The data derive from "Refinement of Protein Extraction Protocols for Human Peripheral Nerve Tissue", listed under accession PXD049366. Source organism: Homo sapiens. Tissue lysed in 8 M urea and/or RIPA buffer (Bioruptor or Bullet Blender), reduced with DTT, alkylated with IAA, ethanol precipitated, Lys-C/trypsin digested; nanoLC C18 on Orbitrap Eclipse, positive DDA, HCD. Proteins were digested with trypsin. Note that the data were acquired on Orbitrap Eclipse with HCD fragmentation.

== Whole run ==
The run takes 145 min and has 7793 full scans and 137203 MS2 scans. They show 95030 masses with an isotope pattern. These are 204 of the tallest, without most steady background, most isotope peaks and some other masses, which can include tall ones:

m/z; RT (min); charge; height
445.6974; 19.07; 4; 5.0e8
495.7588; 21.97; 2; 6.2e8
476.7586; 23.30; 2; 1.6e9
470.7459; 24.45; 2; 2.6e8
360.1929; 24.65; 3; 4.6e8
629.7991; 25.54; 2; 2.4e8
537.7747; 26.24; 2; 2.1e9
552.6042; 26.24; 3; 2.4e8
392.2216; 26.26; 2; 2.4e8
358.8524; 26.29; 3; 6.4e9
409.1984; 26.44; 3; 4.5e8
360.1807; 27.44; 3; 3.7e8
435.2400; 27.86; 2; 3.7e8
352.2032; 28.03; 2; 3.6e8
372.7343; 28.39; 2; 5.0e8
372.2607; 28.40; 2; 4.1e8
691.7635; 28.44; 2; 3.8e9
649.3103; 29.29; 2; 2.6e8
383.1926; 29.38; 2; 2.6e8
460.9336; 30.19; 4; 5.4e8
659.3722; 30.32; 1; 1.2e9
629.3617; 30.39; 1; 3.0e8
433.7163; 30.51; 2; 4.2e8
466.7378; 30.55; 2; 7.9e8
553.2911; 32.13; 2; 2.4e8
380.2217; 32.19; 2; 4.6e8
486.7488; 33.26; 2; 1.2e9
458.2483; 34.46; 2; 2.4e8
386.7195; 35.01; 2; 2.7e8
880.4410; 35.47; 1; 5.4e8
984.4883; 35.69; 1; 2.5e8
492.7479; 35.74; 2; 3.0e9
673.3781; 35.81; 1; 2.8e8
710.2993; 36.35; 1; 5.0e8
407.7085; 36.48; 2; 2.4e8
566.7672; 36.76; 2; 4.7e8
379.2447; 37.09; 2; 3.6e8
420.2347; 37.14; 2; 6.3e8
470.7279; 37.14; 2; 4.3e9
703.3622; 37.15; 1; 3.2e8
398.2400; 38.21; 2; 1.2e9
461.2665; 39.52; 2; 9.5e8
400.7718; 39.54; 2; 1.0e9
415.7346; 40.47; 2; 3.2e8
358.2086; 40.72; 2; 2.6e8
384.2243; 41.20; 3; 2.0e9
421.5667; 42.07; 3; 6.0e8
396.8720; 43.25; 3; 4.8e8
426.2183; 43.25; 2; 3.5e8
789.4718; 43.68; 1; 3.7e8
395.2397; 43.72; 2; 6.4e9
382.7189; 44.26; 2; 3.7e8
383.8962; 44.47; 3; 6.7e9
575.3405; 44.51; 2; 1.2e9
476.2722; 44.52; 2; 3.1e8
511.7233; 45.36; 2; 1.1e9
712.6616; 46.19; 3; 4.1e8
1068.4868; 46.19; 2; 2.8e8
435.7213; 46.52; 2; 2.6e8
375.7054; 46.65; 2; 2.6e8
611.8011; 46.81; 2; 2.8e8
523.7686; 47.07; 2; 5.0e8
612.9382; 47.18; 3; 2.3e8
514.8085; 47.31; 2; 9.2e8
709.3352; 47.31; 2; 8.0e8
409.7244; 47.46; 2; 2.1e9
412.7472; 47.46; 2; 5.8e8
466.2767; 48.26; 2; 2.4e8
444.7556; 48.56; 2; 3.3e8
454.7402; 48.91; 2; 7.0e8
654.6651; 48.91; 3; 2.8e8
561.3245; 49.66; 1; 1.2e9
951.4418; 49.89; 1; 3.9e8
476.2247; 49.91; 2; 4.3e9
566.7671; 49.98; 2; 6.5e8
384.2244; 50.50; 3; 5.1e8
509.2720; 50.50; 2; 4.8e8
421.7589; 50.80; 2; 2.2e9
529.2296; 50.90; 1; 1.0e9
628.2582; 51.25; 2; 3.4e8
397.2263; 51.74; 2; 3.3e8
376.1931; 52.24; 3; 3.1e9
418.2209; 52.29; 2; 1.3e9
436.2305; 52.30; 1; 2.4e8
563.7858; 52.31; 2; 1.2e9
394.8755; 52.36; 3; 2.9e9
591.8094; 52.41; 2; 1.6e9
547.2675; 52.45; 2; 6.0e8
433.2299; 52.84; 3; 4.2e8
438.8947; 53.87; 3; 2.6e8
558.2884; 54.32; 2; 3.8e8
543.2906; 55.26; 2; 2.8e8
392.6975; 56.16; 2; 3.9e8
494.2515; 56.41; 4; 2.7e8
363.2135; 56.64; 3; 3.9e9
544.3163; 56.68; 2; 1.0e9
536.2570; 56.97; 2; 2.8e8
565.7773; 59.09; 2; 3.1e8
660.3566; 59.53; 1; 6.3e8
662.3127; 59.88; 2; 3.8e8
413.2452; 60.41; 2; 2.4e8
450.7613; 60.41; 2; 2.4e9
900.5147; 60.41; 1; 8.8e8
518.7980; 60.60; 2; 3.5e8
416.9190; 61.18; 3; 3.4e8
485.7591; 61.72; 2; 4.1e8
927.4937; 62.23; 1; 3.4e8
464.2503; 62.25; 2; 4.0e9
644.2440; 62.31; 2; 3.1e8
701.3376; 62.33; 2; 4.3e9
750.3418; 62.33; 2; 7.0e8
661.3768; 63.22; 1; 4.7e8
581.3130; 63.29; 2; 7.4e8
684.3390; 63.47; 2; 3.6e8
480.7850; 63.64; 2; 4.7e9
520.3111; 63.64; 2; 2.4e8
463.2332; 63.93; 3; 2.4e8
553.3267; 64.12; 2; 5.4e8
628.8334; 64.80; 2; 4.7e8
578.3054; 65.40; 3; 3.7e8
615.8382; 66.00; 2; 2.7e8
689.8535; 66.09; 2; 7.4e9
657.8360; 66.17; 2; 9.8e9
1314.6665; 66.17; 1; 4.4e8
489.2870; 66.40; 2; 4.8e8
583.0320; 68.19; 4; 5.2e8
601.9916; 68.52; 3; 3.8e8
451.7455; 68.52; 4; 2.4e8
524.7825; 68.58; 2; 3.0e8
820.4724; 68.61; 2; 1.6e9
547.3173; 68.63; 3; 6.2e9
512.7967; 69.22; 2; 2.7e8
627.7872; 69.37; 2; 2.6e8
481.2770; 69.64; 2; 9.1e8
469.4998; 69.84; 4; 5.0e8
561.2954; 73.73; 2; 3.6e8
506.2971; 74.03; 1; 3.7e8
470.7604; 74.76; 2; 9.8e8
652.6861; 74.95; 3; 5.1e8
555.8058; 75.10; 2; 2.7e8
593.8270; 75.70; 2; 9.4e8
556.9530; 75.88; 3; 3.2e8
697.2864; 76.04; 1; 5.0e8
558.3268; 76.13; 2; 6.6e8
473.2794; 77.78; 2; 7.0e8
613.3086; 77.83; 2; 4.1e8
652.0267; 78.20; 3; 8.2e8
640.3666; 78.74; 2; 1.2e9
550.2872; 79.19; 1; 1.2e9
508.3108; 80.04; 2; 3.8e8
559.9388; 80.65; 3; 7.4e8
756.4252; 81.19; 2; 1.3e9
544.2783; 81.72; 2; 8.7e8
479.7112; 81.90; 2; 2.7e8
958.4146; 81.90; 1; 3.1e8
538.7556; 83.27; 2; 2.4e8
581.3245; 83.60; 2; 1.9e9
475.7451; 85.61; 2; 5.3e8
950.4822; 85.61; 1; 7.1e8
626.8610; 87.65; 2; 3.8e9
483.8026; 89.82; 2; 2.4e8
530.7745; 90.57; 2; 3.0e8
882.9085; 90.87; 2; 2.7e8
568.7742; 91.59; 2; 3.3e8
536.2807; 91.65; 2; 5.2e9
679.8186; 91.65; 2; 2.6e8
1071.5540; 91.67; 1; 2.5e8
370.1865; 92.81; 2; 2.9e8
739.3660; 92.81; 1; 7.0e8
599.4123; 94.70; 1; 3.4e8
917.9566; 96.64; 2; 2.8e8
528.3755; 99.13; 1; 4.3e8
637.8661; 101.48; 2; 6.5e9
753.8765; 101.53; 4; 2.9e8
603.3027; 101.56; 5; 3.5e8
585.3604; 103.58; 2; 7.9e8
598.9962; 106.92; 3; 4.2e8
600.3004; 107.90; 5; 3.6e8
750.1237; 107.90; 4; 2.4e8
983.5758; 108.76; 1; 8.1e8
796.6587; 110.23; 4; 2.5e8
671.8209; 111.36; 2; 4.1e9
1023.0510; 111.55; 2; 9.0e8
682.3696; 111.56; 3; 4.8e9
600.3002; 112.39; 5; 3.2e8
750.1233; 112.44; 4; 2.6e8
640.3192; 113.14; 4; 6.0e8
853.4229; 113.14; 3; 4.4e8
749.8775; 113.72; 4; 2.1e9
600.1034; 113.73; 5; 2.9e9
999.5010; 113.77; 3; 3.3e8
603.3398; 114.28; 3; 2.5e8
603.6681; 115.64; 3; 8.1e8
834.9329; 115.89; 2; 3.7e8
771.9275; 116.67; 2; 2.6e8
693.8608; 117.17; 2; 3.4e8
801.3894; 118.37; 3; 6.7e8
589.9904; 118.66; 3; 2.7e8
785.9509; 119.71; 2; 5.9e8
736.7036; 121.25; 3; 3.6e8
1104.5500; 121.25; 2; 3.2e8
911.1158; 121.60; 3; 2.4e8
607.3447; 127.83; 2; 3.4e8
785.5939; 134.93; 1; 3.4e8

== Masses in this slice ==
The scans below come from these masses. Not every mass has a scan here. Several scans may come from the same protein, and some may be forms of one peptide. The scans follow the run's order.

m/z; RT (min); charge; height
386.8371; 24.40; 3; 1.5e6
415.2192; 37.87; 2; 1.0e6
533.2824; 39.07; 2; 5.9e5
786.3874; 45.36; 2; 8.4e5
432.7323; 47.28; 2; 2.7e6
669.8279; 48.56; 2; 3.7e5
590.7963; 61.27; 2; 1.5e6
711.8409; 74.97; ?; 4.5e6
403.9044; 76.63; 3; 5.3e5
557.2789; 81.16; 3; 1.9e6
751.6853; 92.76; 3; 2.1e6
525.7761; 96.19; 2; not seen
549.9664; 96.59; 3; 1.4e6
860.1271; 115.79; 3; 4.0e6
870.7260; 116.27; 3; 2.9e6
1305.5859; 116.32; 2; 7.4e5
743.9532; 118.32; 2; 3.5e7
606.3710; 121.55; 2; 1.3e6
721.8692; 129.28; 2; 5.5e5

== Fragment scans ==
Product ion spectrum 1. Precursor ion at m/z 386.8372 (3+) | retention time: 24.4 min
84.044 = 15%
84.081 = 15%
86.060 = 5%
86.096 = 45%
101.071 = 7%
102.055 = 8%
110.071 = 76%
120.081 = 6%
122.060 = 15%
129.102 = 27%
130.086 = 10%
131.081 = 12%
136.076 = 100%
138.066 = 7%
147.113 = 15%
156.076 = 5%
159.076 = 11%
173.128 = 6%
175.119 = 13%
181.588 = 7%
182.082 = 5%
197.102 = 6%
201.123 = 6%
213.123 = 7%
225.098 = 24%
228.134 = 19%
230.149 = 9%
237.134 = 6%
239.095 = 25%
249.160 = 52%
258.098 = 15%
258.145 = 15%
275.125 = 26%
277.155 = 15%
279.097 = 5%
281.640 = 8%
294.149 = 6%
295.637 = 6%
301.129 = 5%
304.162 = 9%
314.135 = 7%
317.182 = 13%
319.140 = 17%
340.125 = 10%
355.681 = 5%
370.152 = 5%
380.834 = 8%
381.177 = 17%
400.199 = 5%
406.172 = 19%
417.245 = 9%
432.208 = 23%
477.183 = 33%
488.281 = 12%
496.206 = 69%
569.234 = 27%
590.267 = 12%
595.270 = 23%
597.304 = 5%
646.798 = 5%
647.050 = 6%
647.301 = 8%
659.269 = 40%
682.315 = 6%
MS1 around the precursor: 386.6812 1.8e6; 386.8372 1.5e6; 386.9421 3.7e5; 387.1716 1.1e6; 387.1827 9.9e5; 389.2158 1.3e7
Marked peaks: {"imm L/I": 86.096, "imm H": 110.071, "imm Y": 136.076, "b2²⁺": 138.066, "y1": 182.082, "b4²⁺": 239.095, "b2": 275.125, "b5²⁺": 295.637, "y2-H2O": 301.129, "y2": 319.140, "internal-HSD": 340.125, "precursor-H2O³⁺": 380.834, "y3": 406.172, "b4": 477.183, "y4": 569.234, "b5": 590.267, "y5": 682.315}
Call: HHSDLYSHY
Estimated probability: 0.99
Protein: Amine oxidase [copper-containing] 3 (AOC3, Q16853)

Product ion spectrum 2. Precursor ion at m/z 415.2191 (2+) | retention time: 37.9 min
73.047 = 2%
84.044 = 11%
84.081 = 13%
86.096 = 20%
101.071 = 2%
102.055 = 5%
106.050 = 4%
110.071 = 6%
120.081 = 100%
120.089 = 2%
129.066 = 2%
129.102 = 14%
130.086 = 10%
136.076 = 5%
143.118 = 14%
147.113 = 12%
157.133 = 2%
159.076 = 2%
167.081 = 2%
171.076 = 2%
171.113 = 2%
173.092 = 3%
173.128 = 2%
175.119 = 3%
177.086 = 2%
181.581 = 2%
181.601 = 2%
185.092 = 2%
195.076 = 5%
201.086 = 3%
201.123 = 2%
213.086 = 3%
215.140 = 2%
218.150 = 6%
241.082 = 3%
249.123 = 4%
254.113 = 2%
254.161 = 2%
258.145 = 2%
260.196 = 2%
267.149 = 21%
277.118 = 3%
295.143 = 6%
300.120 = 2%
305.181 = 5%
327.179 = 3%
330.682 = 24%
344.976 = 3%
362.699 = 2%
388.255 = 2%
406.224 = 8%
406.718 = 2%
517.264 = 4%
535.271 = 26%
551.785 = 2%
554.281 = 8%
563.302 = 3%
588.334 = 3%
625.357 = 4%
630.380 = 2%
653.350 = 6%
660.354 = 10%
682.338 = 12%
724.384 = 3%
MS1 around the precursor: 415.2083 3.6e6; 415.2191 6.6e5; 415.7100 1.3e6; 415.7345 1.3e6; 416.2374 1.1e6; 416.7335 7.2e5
Marked peaks: nothing assigned
Call: no confident match

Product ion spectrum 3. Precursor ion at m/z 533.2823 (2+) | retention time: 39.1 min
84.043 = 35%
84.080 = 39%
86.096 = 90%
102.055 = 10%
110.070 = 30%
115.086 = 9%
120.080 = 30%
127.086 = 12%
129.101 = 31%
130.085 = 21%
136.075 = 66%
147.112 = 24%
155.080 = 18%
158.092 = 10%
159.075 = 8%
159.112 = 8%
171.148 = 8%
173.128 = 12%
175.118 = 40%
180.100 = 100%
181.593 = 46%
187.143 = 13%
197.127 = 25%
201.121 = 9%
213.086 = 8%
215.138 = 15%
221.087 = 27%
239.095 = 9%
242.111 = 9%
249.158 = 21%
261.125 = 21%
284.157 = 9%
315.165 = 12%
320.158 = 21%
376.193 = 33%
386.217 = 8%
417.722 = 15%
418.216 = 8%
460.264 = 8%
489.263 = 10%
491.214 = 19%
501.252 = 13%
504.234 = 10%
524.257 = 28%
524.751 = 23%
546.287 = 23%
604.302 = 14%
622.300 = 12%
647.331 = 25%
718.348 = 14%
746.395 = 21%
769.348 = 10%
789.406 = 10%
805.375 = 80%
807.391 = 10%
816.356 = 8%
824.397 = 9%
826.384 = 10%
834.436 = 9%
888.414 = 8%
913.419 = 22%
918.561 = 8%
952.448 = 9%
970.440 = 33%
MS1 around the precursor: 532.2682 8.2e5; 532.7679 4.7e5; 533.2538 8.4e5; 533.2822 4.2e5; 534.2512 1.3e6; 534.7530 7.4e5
Marked peaks: {"imm K-NH3": 84.080, "y1-H2O": 129.101, "y1-NH3": 130.085, "imm Y": 136.075, "y1": 147.112, "b2": 221.087, "y7-H2O²⁺": 315.165, "b3": 320.158, "y5": 489.263, "y6": 546.287, "y7": 647.331, "y8": 746.395}
Call: YGVVTGPSASK
Estimated probability: 0.90
Protein: BRO1 domain-containing protein BROX (BROX, Q5VW32)

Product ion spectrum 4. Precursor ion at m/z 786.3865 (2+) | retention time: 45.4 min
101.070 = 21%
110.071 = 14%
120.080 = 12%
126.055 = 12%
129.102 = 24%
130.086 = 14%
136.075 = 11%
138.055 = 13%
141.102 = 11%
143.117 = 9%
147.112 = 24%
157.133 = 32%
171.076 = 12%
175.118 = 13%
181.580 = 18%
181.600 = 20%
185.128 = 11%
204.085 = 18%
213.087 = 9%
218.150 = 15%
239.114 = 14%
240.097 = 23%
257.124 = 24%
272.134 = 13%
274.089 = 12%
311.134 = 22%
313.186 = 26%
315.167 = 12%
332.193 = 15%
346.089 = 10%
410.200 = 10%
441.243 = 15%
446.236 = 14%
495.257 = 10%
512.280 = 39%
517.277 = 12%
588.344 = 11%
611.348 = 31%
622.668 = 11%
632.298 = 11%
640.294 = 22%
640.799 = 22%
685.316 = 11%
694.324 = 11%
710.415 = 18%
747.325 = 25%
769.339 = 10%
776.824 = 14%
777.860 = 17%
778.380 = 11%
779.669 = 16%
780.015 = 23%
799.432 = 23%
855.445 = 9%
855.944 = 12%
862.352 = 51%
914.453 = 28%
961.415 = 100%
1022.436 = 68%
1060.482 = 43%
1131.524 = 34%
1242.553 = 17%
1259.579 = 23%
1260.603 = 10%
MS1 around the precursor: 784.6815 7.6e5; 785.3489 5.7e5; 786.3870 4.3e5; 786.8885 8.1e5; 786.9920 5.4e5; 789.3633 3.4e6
Marked peaks: {"imm Q": 101.070, "y1-H2O": 129.102, "y1-NH3": 130.086, "y1": 147.112, "a2": 157.133, "b2": 185.128, "y2": 218.150, "internal-QQ": 257.124, "b3": 313.186, "y3-NH3": 315.167, "y3": 332.193, "internal-DDD": 346.089, "b4": 441.243, "y4": 446.236, "b5-NH3": 495.257, "b5": 512.280, "y5": 517.277, "b6": 611.348, "y6": 632.298, "y13-H2O²⁺": 685.316, "y13²⁺": 694.324, "b7": 710.415, "y7": 747.325, "y8": 862.352, "y9": 961.415, "y10": 1060.482, "y11": 1131.524, "y12-NH3": 1242.553, "y12": 1259.579}
Call: ALQQAVVDDDANNAK
Estimated probability: 0.99
Protein: CD81 antigen (CD81, P60033)

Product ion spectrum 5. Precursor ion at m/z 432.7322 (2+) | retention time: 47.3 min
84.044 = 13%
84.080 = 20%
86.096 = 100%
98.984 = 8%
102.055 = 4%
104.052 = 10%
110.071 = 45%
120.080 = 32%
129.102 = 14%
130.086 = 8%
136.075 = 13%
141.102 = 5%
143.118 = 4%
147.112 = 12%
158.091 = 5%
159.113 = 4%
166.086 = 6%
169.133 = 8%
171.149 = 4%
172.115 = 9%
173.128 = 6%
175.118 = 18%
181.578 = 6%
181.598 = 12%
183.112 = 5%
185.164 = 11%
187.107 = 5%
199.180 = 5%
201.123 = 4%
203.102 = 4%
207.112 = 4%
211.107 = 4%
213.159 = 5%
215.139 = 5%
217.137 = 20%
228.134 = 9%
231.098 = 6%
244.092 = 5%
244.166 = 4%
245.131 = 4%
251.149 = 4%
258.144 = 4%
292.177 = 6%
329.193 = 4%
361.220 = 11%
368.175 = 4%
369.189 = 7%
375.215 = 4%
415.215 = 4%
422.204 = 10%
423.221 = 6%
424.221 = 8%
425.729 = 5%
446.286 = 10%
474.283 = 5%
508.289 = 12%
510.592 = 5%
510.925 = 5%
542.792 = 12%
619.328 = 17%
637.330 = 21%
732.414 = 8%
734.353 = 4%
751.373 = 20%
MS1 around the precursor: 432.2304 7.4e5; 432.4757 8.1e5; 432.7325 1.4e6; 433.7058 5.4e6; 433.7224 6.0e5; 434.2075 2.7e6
Marked peaks: {"imm E-H2O": 84.044, "imm L/I": 86.096, "imm E": 102.055, "imm F": 120.080, "y1-NH3": 158.091, "y1": 175.118, "b2-NH3": 211.107, "b2": 228.134, "y3": 361.220, "precursor-NH3²⁺": 424.221, "y4": 508.289, "y5": 637.330, "y6-NH3": 734.353, "y6": 751.373}
Call: INEFSVR
Estimated probability: 0.98
Protein: Complement component C9 (C9, P02748)

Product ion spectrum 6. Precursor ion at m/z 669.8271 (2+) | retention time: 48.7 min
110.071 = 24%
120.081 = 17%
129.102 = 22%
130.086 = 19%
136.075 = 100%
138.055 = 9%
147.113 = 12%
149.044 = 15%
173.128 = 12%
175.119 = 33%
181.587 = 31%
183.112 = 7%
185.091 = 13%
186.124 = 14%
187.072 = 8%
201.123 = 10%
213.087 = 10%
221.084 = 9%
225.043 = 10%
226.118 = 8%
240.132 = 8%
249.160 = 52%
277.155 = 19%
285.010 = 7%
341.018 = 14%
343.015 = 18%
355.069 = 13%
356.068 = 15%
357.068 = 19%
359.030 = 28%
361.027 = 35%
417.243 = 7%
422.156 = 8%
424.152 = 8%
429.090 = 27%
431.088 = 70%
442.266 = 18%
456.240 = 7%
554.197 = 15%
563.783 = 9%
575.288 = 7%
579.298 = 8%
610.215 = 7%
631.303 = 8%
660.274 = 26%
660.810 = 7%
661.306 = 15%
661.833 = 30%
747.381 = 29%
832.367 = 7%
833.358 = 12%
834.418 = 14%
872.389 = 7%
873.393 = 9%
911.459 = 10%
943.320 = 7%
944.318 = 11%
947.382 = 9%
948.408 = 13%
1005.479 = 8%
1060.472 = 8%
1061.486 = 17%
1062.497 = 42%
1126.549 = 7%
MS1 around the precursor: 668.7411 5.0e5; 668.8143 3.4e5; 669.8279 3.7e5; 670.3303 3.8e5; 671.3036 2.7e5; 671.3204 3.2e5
Marked peaks: {"imm Y": 136.075, "y1": 175.119, "internal-PAA": 240.132, "a2": 249.160, "b2": 277.155, "y5": 579.298, "precursor-H2O²⁺": 660.810, "precursor-NH3²⁺": 661.306, "y7": 747.381, "y8": 834.418, "y10": 1005.479, "y11": 1062.497}
Call: IYGGNSPAAMTTR
Estimated probability: 0.99
Protein: Amine oxidase [copper-containing] 3 (AOC3, Q16853)

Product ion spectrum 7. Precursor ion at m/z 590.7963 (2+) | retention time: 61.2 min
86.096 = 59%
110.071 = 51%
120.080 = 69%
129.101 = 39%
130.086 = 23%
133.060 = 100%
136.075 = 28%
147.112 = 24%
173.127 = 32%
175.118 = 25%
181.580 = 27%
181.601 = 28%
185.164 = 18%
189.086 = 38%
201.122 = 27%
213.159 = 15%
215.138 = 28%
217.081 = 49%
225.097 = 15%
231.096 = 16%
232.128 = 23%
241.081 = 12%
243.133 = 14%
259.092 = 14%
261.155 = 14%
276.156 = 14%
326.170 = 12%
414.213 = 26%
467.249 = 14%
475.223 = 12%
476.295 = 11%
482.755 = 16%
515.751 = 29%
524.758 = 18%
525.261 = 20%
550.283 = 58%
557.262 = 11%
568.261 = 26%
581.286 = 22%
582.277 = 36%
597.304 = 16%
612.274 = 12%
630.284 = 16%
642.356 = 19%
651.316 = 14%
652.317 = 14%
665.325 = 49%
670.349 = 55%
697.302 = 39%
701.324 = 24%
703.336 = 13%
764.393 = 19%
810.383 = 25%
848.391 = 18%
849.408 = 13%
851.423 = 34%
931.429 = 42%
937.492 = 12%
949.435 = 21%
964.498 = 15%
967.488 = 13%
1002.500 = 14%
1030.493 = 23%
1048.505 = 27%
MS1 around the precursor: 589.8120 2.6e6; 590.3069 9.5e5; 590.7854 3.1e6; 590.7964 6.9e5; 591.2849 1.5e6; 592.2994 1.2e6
Marked peaks: {"imm L/I": 86.096, "imm F": 120.080, "y1-H2O": 129.101, "y1-NH3": 130.086, "y1": 147.112, "a2": 189.086, "b2": 217.081, "y2": 261.155, "y9²⁺": 482.755, "precursor-NH3²⁺": 582.277, "y6": 665.325, "y7": 764.393, "y8": 851.423, "y9": 964.498}
Call: SEISVGAEFNK
Estimated probability: 0.99
Protein: Complement component C9 (C9, P02748)

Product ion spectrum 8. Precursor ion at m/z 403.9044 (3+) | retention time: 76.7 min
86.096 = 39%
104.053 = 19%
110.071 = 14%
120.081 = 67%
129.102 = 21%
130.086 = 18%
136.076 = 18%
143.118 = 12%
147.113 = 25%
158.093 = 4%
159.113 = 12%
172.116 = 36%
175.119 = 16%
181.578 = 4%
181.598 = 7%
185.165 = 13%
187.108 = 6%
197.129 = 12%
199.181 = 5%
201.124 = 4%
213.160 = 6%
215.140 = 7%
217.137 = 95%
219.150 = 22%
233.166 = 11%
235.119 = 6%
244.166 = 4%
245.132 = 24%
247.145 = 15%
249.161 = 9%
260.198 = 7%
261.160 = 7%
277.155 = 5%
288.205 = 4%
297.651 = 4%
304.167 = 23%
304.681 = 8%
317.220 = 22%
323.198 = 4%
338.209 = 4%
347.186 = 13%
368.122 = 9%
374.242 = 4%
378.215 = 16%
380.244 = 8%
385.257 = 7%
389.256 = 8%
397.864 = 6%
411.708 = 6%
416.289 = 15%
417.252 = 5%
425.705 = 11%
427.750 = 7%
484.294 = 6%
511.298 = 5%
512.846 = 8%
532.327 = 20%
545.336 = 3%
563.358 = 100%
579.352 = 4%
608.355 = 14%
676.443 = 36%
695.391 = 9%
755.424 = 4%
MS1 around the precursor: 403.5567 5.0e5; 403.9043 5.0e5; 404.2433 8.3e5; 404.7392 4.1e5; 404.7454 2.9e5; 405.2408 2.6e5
Marked peaks: {"imm L/I": 86.096, "imm H": 110.071, "imm F": 120.081, "y1-H2O": 129.102, "y1-NH3": 130.086, "y1": 147.113, "a2": 215.140, "y2": 260.198, "y5²⁺": 304.681, "y8³⁺": 323.198, "b3-H2O": 338.209, "y3": 374.242, "y6²⁺": 378.215, "y7²⁺": 427.750, "y8²⁺": 484.294, "y4": 511.298, "y9-NH3²⁺": 532.327, "y5": 608.355, "y6": 755.424}
Call: ELIVFPHNLK
Estimated probability: 0.99
Protein: Nesprin-3 (SYNE3, Q6ZMZ3)

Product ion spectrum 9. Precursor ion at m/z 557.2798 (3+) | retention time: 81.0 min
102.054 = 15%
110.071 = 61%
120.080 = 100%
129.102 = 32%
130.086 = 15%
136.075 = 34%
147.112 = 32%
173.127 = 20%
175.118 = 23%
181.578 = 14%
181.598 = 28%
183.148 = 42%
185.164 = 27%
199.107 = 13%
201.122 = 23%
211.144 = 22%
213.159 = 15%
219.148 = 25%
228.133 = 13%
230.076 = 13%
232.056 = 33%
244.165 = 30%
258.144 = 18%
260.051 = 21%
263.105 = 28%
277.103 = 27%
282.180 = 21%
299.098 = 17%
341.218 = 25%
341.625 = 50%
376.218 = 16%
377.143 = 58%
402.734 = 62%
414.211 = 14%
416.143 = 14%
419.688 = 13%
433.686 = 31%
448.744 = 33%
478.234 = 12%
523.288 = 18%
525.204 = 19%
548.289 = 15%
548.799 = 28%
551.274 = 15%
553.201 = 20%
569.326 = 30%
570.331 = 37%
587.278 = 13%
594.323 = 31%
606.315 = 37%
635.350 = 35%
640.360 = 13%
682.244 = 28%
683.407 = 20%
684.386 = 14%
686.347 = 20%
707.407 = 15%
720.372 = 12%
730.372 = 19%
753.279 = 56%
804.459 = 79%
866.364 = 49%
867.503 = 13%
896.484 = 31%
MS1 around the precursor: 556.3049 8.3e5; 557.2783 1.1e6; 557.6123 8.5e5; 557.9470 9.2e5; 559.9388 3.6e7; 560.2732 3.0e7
Marked peaks: {"imm F": 120.080, "y1-H2O": 129.102, "y1-NH3": 130.086, "imm Y": 136.075, "y1": 147.112, "y7²⁺": 402.734, "precursor-H2O³⁺": 551.274, "y5": 594.323, "y6": 707.407, "y7": 804.459, "b8": 866.364}
Call: (ac)-MNYIASSGPLFKDGK
Estimated probability: 0.90
Protein: Anoctamin-3 (ANO3, Q9BYT9)

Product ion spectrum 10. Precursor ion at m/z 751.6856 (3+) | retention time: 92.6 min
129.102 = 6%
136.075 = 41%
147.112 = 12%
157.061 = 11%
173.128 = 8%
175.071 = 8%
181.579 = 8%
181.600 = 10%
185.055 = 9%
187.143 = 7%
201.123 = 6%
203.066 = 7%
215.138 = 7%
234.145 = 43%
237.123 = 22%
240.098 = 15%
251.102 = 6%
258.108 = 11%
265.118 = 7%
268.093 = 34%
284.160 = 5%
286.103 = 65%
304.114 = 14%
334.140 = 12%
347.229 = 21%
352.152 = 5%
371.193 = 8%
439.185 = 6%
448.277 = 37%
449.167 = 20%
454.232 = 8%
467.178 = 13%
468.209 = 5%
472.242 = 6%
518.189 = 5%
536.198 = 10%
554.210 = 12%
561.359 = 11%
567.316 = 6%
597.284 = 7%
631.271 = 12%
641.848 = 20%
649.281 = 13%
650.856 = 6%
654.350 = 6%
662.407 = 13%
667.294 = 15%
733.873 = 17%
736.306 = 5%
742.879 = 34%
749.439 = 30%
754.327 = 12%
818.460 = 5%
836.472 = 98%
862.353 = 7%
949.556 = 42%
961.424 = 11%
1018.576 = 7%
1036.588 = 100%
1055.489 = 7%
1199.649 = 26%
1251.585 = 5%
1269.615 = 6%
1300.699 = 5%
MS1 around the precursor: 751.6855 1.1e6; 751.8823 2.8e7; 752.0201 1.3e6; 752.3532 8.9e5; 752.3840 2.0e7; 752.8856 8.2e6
Relative to scan 4, the neutral mass is about 681.28 Da heavier. Recurring here: scan 4's y1, y8 and y9.
Marked peaks: {"y1-H2O": 129.102, "imm Y": 136.075, "y1": 147.112, "y2-NH3": 201.123, "b6-NH3": 736.306, "y8": 862.353, "y9": 961.424}
Call: QFYDQALQQAVVDDDANNAK
Estimated probability: 0.60
Protein: CD81 antigen (CD81, P60033), if the peptide is right
Probable second peptide in the scan: DSTYSLSSTLTLSK, charge 2, m/z 751.88; its peaks: b2 203.066, y2 234.145, b3 304.114, y3 347.229, y4 448.277, b4 467.178, b5 554.210, y5 561.359, y6 662.407, b6 667.294, y7 749.439, b7 754.327, y8 836.472, y9 949.556, y10 1036.588, b10 1055.489, y11 1199.649, b12 1269.615, y12 1300.699

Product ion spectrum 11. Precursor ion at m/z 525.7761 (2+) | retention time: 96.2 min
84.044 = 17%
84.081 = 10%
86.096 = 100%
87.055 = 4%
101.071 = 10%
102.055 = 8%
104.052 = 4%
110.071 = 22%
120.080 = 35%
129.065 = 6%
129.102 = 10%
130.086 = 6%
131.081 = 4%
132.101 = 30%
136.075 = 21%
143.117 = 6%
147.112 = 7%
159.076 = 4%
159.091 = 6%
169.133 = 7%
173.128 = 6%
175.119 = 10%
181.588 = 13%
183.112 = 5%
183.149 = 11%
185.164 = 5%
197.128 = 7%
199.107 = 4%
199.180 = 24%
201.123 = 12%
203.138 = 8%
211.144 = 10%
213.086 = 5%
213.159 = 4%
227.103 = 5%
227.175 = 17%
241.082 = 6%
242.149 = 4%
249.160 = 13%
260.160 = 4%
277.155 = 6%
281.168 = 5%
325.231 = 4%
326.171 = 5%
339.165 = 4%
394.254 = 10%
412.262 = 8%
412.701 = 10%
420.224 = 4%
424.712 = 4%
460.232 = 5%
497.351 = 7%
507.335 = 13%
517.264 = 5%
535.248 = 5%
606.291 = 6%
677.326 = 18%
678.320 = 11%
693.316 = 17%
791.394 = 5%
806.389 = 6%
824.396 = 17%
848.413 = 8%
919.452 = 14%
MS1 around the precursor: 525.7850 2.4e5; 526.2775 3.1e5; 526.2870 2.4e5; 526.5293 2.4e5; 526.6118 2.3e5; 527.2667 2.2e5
Marked peaks: {"imm Q-NH3": 84.044, "imm L/I": 86.096, "imm Q": 101.071, "y1": 132.101, "imm Y": 136.075, "y2": 203.138, "y3-H2O": 242.149, "a2": 249.160, "y3": 260.160, "b2": 277.155, "precursor-NH3²⁺": 517.264, "b7": 791.394, "b8": 848.413, "b9": 919.452}
Call: YITGDQLGAL
Estimated probability: 0.70
Protein: Gamma-enolase (ENO2, P09104), if the peptide is right

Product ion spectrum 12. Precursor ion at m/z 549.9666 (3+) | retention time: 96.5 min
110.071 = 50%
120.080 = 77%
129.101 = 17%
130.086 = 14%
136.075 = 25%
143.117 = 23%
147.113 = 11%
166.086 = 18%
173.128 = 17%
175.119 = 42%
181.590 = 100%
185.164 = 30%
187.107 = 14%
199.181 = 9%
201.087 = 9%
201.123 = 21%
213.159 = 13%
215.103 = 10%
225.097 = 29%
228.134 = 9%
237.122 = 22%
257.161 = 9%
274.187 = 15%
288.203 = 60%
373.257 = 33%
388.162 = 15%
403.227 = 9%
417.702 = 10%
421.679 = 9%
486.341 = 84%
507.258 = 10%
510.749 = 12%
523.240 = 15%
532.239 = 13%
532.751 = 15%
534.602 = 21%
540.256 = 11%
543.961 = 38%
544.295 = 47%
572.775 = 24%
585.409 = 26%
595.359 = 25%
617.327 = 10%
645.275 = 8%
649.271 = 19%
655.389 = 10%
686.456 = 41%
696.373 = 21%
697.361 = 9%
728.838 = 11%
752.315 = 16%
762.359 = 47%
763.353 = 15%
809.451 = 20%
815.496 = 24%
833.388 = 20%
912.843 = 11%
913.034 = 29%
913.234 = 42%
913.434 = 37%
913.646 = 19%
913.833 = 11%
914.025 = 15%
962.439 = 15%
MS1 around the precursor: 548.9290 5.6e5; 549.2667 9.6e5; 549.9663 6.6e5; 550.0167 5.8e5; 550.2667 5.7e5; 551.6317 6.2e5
Marked peaks: {"imm H": 110.071, "imm F": 120.080, "imm Y": 136.075, "internal-TV-CO": 173.128, "y1": 175.119, "internal-VL-CO": 185.164, "internal-AE": 201.087, "internal-TV": 201.123, "internal-VL": 213.159, "b2": 225.097, "internal-GGL": 228.134, "y2-NH3": 257.161, "y2": 274.187, "y3": 373.257, "b3": 388.162, "y4": 486.341, "b10-H2O²⁺": 523.240, "b10²⁺": 532.239, "precursor-H2O³⁺": 543.961, "precursor-NH3³⁺": 544.295, "b11-H2O²⁺": 572.775, "y5": 585.409, "b6": 649.271, "y6": 686.456, "b7": 762.359, "y7": 815.496, "b8": 833.388, "b9": 962.439}
Call: SHYFGGLAETVLVVR
Estimated probability: 0.99
Protein: Amine oxidase [copper-containing] 3 (AOC3, Q16853)

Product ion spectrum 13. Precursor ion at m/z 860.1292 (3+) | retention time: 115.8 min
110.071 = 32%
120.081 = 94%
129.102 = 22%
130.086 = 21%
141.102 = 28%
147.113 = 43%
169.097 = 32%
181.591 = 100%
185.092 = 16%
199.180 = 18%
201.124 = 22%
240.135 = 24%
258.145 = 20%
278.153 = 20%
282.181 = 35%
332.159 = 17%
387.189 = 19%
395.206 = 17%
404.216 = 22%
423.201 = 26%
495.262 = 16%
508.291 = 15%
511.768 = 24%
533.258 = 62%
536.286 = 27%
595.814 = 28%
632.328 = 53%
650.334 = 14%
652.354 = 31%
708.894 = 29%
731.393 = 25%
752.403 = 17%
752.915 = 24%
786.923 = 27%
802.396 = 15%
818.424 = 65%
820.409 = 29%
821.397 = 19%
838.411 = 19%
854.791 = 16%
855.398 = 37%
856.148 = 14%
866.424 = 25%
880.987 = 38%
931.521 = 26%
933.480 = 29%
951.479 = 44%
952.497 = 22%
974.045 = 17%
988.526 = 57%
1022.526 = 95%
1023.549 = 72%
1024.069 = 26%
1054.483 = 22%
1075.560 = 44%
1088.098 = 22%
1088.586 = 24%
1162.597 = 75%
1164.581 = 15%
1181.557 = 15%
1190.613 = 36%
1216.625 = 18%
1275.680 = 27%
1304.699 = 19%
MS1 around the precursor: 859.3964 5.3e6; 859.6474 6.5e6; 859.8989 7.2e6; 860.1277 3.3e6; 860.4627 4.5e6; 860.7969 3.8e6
Marked peaks: {"imm H": 110.071, "y1-H2O": 129.102, "y1-NH3": 130.086, "internal-AP-CO": 141.102, "y1": 147.113, "internal-AP": 169.097, "internal-IS": 201.124, "internal-APA": 240.135, "a3": 258.145, "internal-IAP": 282.181, "y3-NH3": 387.189, "a4": 395.206, "y3": 404.216, "b4": 423.201, "a5": 508.291, "b10²⁺": 511.768, "y4": 533.258, "b5": 536.286, "b12²⁺": 595.814, "y5": 632.328, "b6": 650.334, "b13²⁺": 652.354, "b14²⁺": 708.894, "y6": 731.393, "b15²⁺": 752.403, "b16-H2O²⁺": 786.923, "y7": 818.424, "b8-H2O": 820.409, "b8": 838.411, "b18²⁺": 880.987, "y8": 931.521, "b9-H2O": 933.480, "b9": 951.479, "b20²⁺": 974.045, "y9": 988.526, "b10": 1022.526, "b21²⁺": 1023.549, "y10": 1075.560, "b22²⁺": 1088.098, "y11": 1162.597, "b12": 1190.613, "b24²⁺": 1216.625, "y12": 1275.680}
Call: AVDHINSTIAPALISSGLSVVEQEK
Estimated probability: 0.99
Protein: Gamma-enolase (ENO2, P09104)

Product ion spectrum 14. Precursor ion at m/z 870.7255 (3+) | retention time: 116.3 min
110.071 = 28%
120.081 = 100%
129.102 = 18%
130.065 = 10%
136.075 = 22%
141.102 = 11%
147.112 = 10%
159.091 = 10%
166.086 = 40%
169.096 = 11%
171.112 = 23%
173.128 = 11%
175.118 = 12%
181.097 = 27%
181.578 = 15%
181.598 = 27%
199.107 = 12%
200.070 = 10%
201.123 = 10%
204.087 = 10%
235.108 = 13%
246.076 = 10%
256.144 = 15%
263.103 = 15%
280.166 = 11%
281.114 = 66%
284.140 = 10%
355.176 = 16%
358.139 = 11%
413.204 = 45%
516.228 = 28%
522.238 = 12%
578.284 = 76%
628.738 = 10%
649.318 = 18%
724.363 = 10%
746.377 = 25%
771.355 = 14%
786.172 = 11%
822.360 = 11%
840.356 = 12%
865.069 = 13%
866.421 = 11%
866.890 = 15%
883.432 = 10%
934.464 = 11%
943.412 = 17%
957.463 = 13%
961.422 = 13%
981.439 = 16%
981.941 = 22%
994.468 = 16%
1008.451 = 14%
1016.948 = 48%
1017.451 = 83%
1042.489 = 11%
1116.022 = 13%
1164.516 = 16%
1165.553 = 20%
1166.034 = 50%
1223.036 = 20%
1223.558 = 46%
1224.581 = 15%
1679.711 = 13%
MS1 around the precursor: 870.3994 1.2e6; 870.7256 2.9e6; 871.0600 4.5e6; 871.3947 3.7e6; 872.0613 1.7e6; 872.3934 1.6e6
Marked peaks: {"imm F": 120.081, "imm W": 159.091, "y1": 166.086, "y2-H2O": 263.103, "y2": 281.114, "internal-PWA": 355.176, "internal-PTVD": 413.204, "b4": 516.228, "b10-NH3²⁺": 522.238, "y5": 578.284, "y6": 649.318, "b9-H2O": 943.412, "b9": 961.422, "b17²⁺": 981.439, "b17²⁺ iso1": 981.941, "b18-NH3²⁺": 1008.451, "b18²⁺": 1016.948, "b18²⁺ iso1": 1017.451, "b10-H2O": 1042.489, "b21²⁺": 1165.553, "b22²⁺": 1223.036}
Call: KEEEPSSSSVFNQNDPWAPTVDF
Estimated probability: 0.90
Protein: Amine oxidase [copper-containing] 3 (AOC3, Q16853)

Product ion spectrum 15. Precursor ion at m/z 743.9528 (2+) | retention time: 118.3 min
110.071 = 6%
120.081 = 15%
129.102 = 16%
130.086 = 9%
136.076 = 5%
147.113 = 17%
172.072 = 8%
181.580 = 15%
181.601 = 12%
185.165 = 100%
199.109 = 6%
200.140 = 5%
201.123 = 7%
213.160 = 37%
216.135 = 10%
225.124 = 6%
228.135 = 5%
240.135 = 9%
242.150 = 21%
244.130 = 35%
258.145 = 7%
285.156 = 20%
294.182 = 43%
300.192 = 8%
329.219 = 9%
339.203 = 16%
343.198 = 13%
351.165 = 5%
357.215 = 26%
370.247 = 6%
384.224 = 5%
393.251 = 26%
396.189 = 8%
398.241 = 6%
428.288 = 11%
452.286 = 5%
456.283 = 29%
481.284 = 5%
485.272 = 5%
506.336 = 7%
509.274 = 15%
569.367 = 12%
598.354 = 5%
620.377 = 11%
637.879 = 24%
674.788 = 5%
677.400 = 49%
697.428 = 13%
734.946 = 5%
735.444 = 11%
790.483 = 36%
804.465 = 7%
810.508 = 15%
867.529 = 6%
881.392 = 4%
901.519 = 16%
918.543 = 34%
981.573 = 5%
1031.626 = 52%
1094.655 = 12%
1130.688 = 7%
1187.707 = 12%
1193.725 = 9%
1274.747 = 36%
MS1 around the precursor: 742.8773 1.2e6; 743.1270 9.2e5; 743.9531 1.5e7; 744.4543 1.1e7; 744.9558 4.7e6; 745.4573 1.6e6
Marked peaks: {"imm F": 120.081, "y1-H2O": 129.102, "y1-NH3": 130.086, "y1": 147.113, "internal-GN": 172.072, "a2": 185.165, "internal-NI-CO": 200.140, "internal-IS": 201.123, "b2": 213.160, "internal-NI": 228.135, "internal-ISG-H2O": 240.135, "internal-LQ": 242.150, "internal-SGV": 244.130, "internal-ISG": 258.145, "internal-LGN": 285.156, "y2": 294.182, "b3": 300.192, "a4": 329.219, "b4-H2O": 339.203, "b4": 357.215, "internal-GNIV": 384.224, "y3": 393.251, "internal-GVLQ": 398.241, "a5": 428.288, "b5": 456.283, "y4": 506.336, "b6": 569.367, "y5": 620.377, "y12²⁺": 637.879, "y6": 677.400, "b7": 697.428, "precursor-H2O²⁺": 734.946, "precursor-NH3²⁺": 735.444, "y7": 790.483, "b8": 810.508, "b9": 867.529, "y8-NH3": 901.519, "y8": 918.543, "b10": 981.573, "y9": 1031.626, "b11": 1094.655, "y10": 1130.688, "y11": 1187.707, "b12": 1193.725, "y12": 1274.747}
Call: VISGVLQLGNIVFK
Estimated probability: 0.99
Protein: Myosin-9 (MYH9, P35579)

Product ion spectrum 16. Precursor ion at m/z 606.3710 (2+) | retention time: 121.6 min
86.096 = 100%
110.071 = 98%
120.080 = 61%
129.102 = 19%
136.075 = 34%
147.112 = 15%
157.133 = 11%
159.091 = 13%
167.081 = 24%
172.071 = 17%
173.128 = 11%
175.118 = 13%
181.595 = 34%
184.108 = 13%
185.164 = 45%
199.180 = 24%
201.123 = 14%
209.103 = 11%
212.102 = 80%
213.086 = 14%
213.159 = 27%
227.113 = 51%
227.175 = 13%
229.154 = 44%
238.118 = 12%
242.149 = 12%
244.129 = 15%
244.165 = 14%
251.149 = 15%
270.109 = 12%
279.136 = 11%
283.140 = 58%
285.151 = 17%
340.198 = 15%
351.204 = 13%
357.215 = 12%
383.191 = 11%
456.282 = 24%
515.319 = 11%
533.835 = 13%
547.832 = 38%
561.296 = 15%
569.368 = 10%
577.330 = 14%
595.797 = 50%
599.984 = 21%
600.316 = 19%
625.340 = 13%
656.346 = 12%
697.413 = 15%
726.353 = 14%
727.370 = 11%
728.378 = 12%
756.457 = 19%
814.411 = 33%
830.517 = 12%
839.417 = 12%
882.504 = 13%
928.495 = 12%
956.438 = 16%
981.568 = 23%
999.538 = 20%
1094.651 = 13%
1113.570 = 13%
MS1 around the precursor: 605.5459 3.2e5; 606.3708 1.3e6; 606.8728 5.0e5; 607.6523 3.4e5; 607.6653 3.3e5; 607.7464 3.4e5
Against scan 15, this peptide measures about 275.16 Da lighter. Shared peaks include scan 15's b2, b4, b5, b6, b7, b10 and b11. Moved by the same mass: that scan's y7 to 515.319 (y5 here), y9 to 756.457 (y7 here).
Marked peaks: {"imm L/I": 86.096, "a2": 185.164, "b2": 213.159, "internal-SGV": 244.129, "b4": 357.215, "b5": 456.282, "y5": 515.319, "b6": 569.368, "b7": 697.413, "y7": 756.457, "b10": 981.568, "b11": 1094.651}
Call: VISGVLQLGNIV
Estimated probability: 0.85
Protein: Myosin-9 (MYH9, P35579)

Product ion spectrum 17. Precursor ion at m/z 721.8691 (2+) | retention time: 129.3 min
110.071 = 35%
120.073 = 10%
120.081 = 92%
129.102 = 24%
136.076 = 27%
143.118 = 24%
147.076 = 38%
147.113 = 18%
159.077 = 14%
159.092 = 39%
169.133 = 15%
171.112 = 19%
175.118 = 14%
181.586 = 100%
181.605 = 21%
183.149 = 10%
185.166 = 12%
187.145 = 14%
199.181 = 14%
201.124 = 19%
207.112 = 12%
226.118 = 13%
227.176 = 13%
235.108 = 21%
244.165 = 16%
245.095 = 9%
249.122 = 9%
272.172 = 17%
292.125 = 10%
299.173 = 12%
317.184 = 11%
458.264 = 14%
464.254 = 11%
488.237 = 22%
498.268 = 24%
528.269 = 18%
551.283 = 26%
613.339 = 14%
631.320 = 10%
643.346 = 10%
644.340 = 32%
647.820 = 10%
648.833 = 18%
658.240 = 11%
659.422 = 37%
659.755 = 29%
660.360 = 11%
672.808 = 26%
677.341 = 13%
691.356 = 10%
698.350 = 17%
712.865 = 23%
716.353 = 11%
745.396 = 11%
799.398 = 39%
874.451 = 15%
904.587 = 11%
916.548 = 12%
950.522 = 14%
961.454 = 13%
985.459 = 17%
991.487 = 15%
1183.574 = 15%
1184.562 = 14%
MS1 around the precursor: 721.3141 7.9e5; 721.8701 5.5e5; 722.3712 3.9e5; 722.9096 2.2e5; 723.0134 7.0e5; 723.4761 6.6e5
Marked peaks: {"imm F": 120.081, "a2": 143.118, "y2": 147.076, "imm W": 159.092, "b2": 171.112, "y4-H2O": 299.173, "y4": 317.184, "b5": 458.264, "y5": 464.254, "y6": 551.283, "b6": 644.340, "y7": 698.350, "precursor-H2O²⁺": 712.865, "b7": 745.396, "y8": 799.398, "b8-H2O": 874.451, "b11": 1183.574}
Call: VASSLWTFSFGLGA
Estimated probability: 0.99
Protein: Amine oxidase [copper-containing] 3 (AOC3, Q16853)

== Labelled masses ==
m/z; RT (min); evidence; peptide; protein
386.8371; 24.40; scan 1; HHSDLYSHY; AOC3
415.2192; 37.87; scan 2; unassigned; -
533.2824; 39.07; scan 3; YGVVTGPSASK; BROX
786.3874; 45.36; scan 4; ALQQAVVDDDANNAK; CD81
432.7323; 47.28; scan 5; INEFSVR; C9
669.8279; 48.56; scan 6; IYGGNSPAAMTTR; AOC3
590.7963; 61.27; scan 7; SEISVGAEFNK; C9
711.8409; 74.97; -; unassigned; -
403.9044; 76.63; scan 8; ELIVFPHNLK; SYNE3
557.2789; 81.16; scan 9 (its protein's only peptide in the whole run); (ac)-MNYIASSGPLFKDGK; ANO3 (rests on one peptide)
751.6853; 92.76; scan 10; QFYDQALQQAVVDDDANNAK (uncertain); CD81, if the peptide is right
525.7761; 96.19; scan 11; YITGDQLGAL (uncertain); ENO2, if the peptide is right
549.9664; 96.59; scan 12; SHYFGGLAETVLVVR; AOC3
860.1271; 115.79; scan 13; AVDHINSTIAPALISSGLSVVEQEK; ENO2
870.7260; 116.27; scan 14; KEEEPSSSSVFNQNDPWAPTVDF; AOC3
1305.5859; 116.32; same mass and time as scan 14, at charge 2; KEEEPSSSSVFNQNDPWAPTVDF; AOC3
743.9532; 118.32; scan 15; VISGVLQLGNIVFK; MYH9
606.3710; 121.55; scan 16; VISGVLQLGNIV; MYH9
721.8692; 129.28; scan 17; VASSLWTFSFGLGA; AOC3

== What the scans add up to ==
- Scans 1, 6, 12, 14 and 17: 5 peptides of Amine oxidase [copper-containing] 3 (AOC3, Q16853). These scans cover residues 330-343, 371-383, 443-463 and 638-660 of its 763 residues.
- Scans 5 and 7: 2 peptides of Complement component C9 (C9, P02748). These scans cover residues 392-402 and 502-508 of its 559 residues.
- Scans 15 and 16: 2 peptides of Myosin-9 (MYH9, P35579). These scans cover residues 342-355 of its 1960 residues.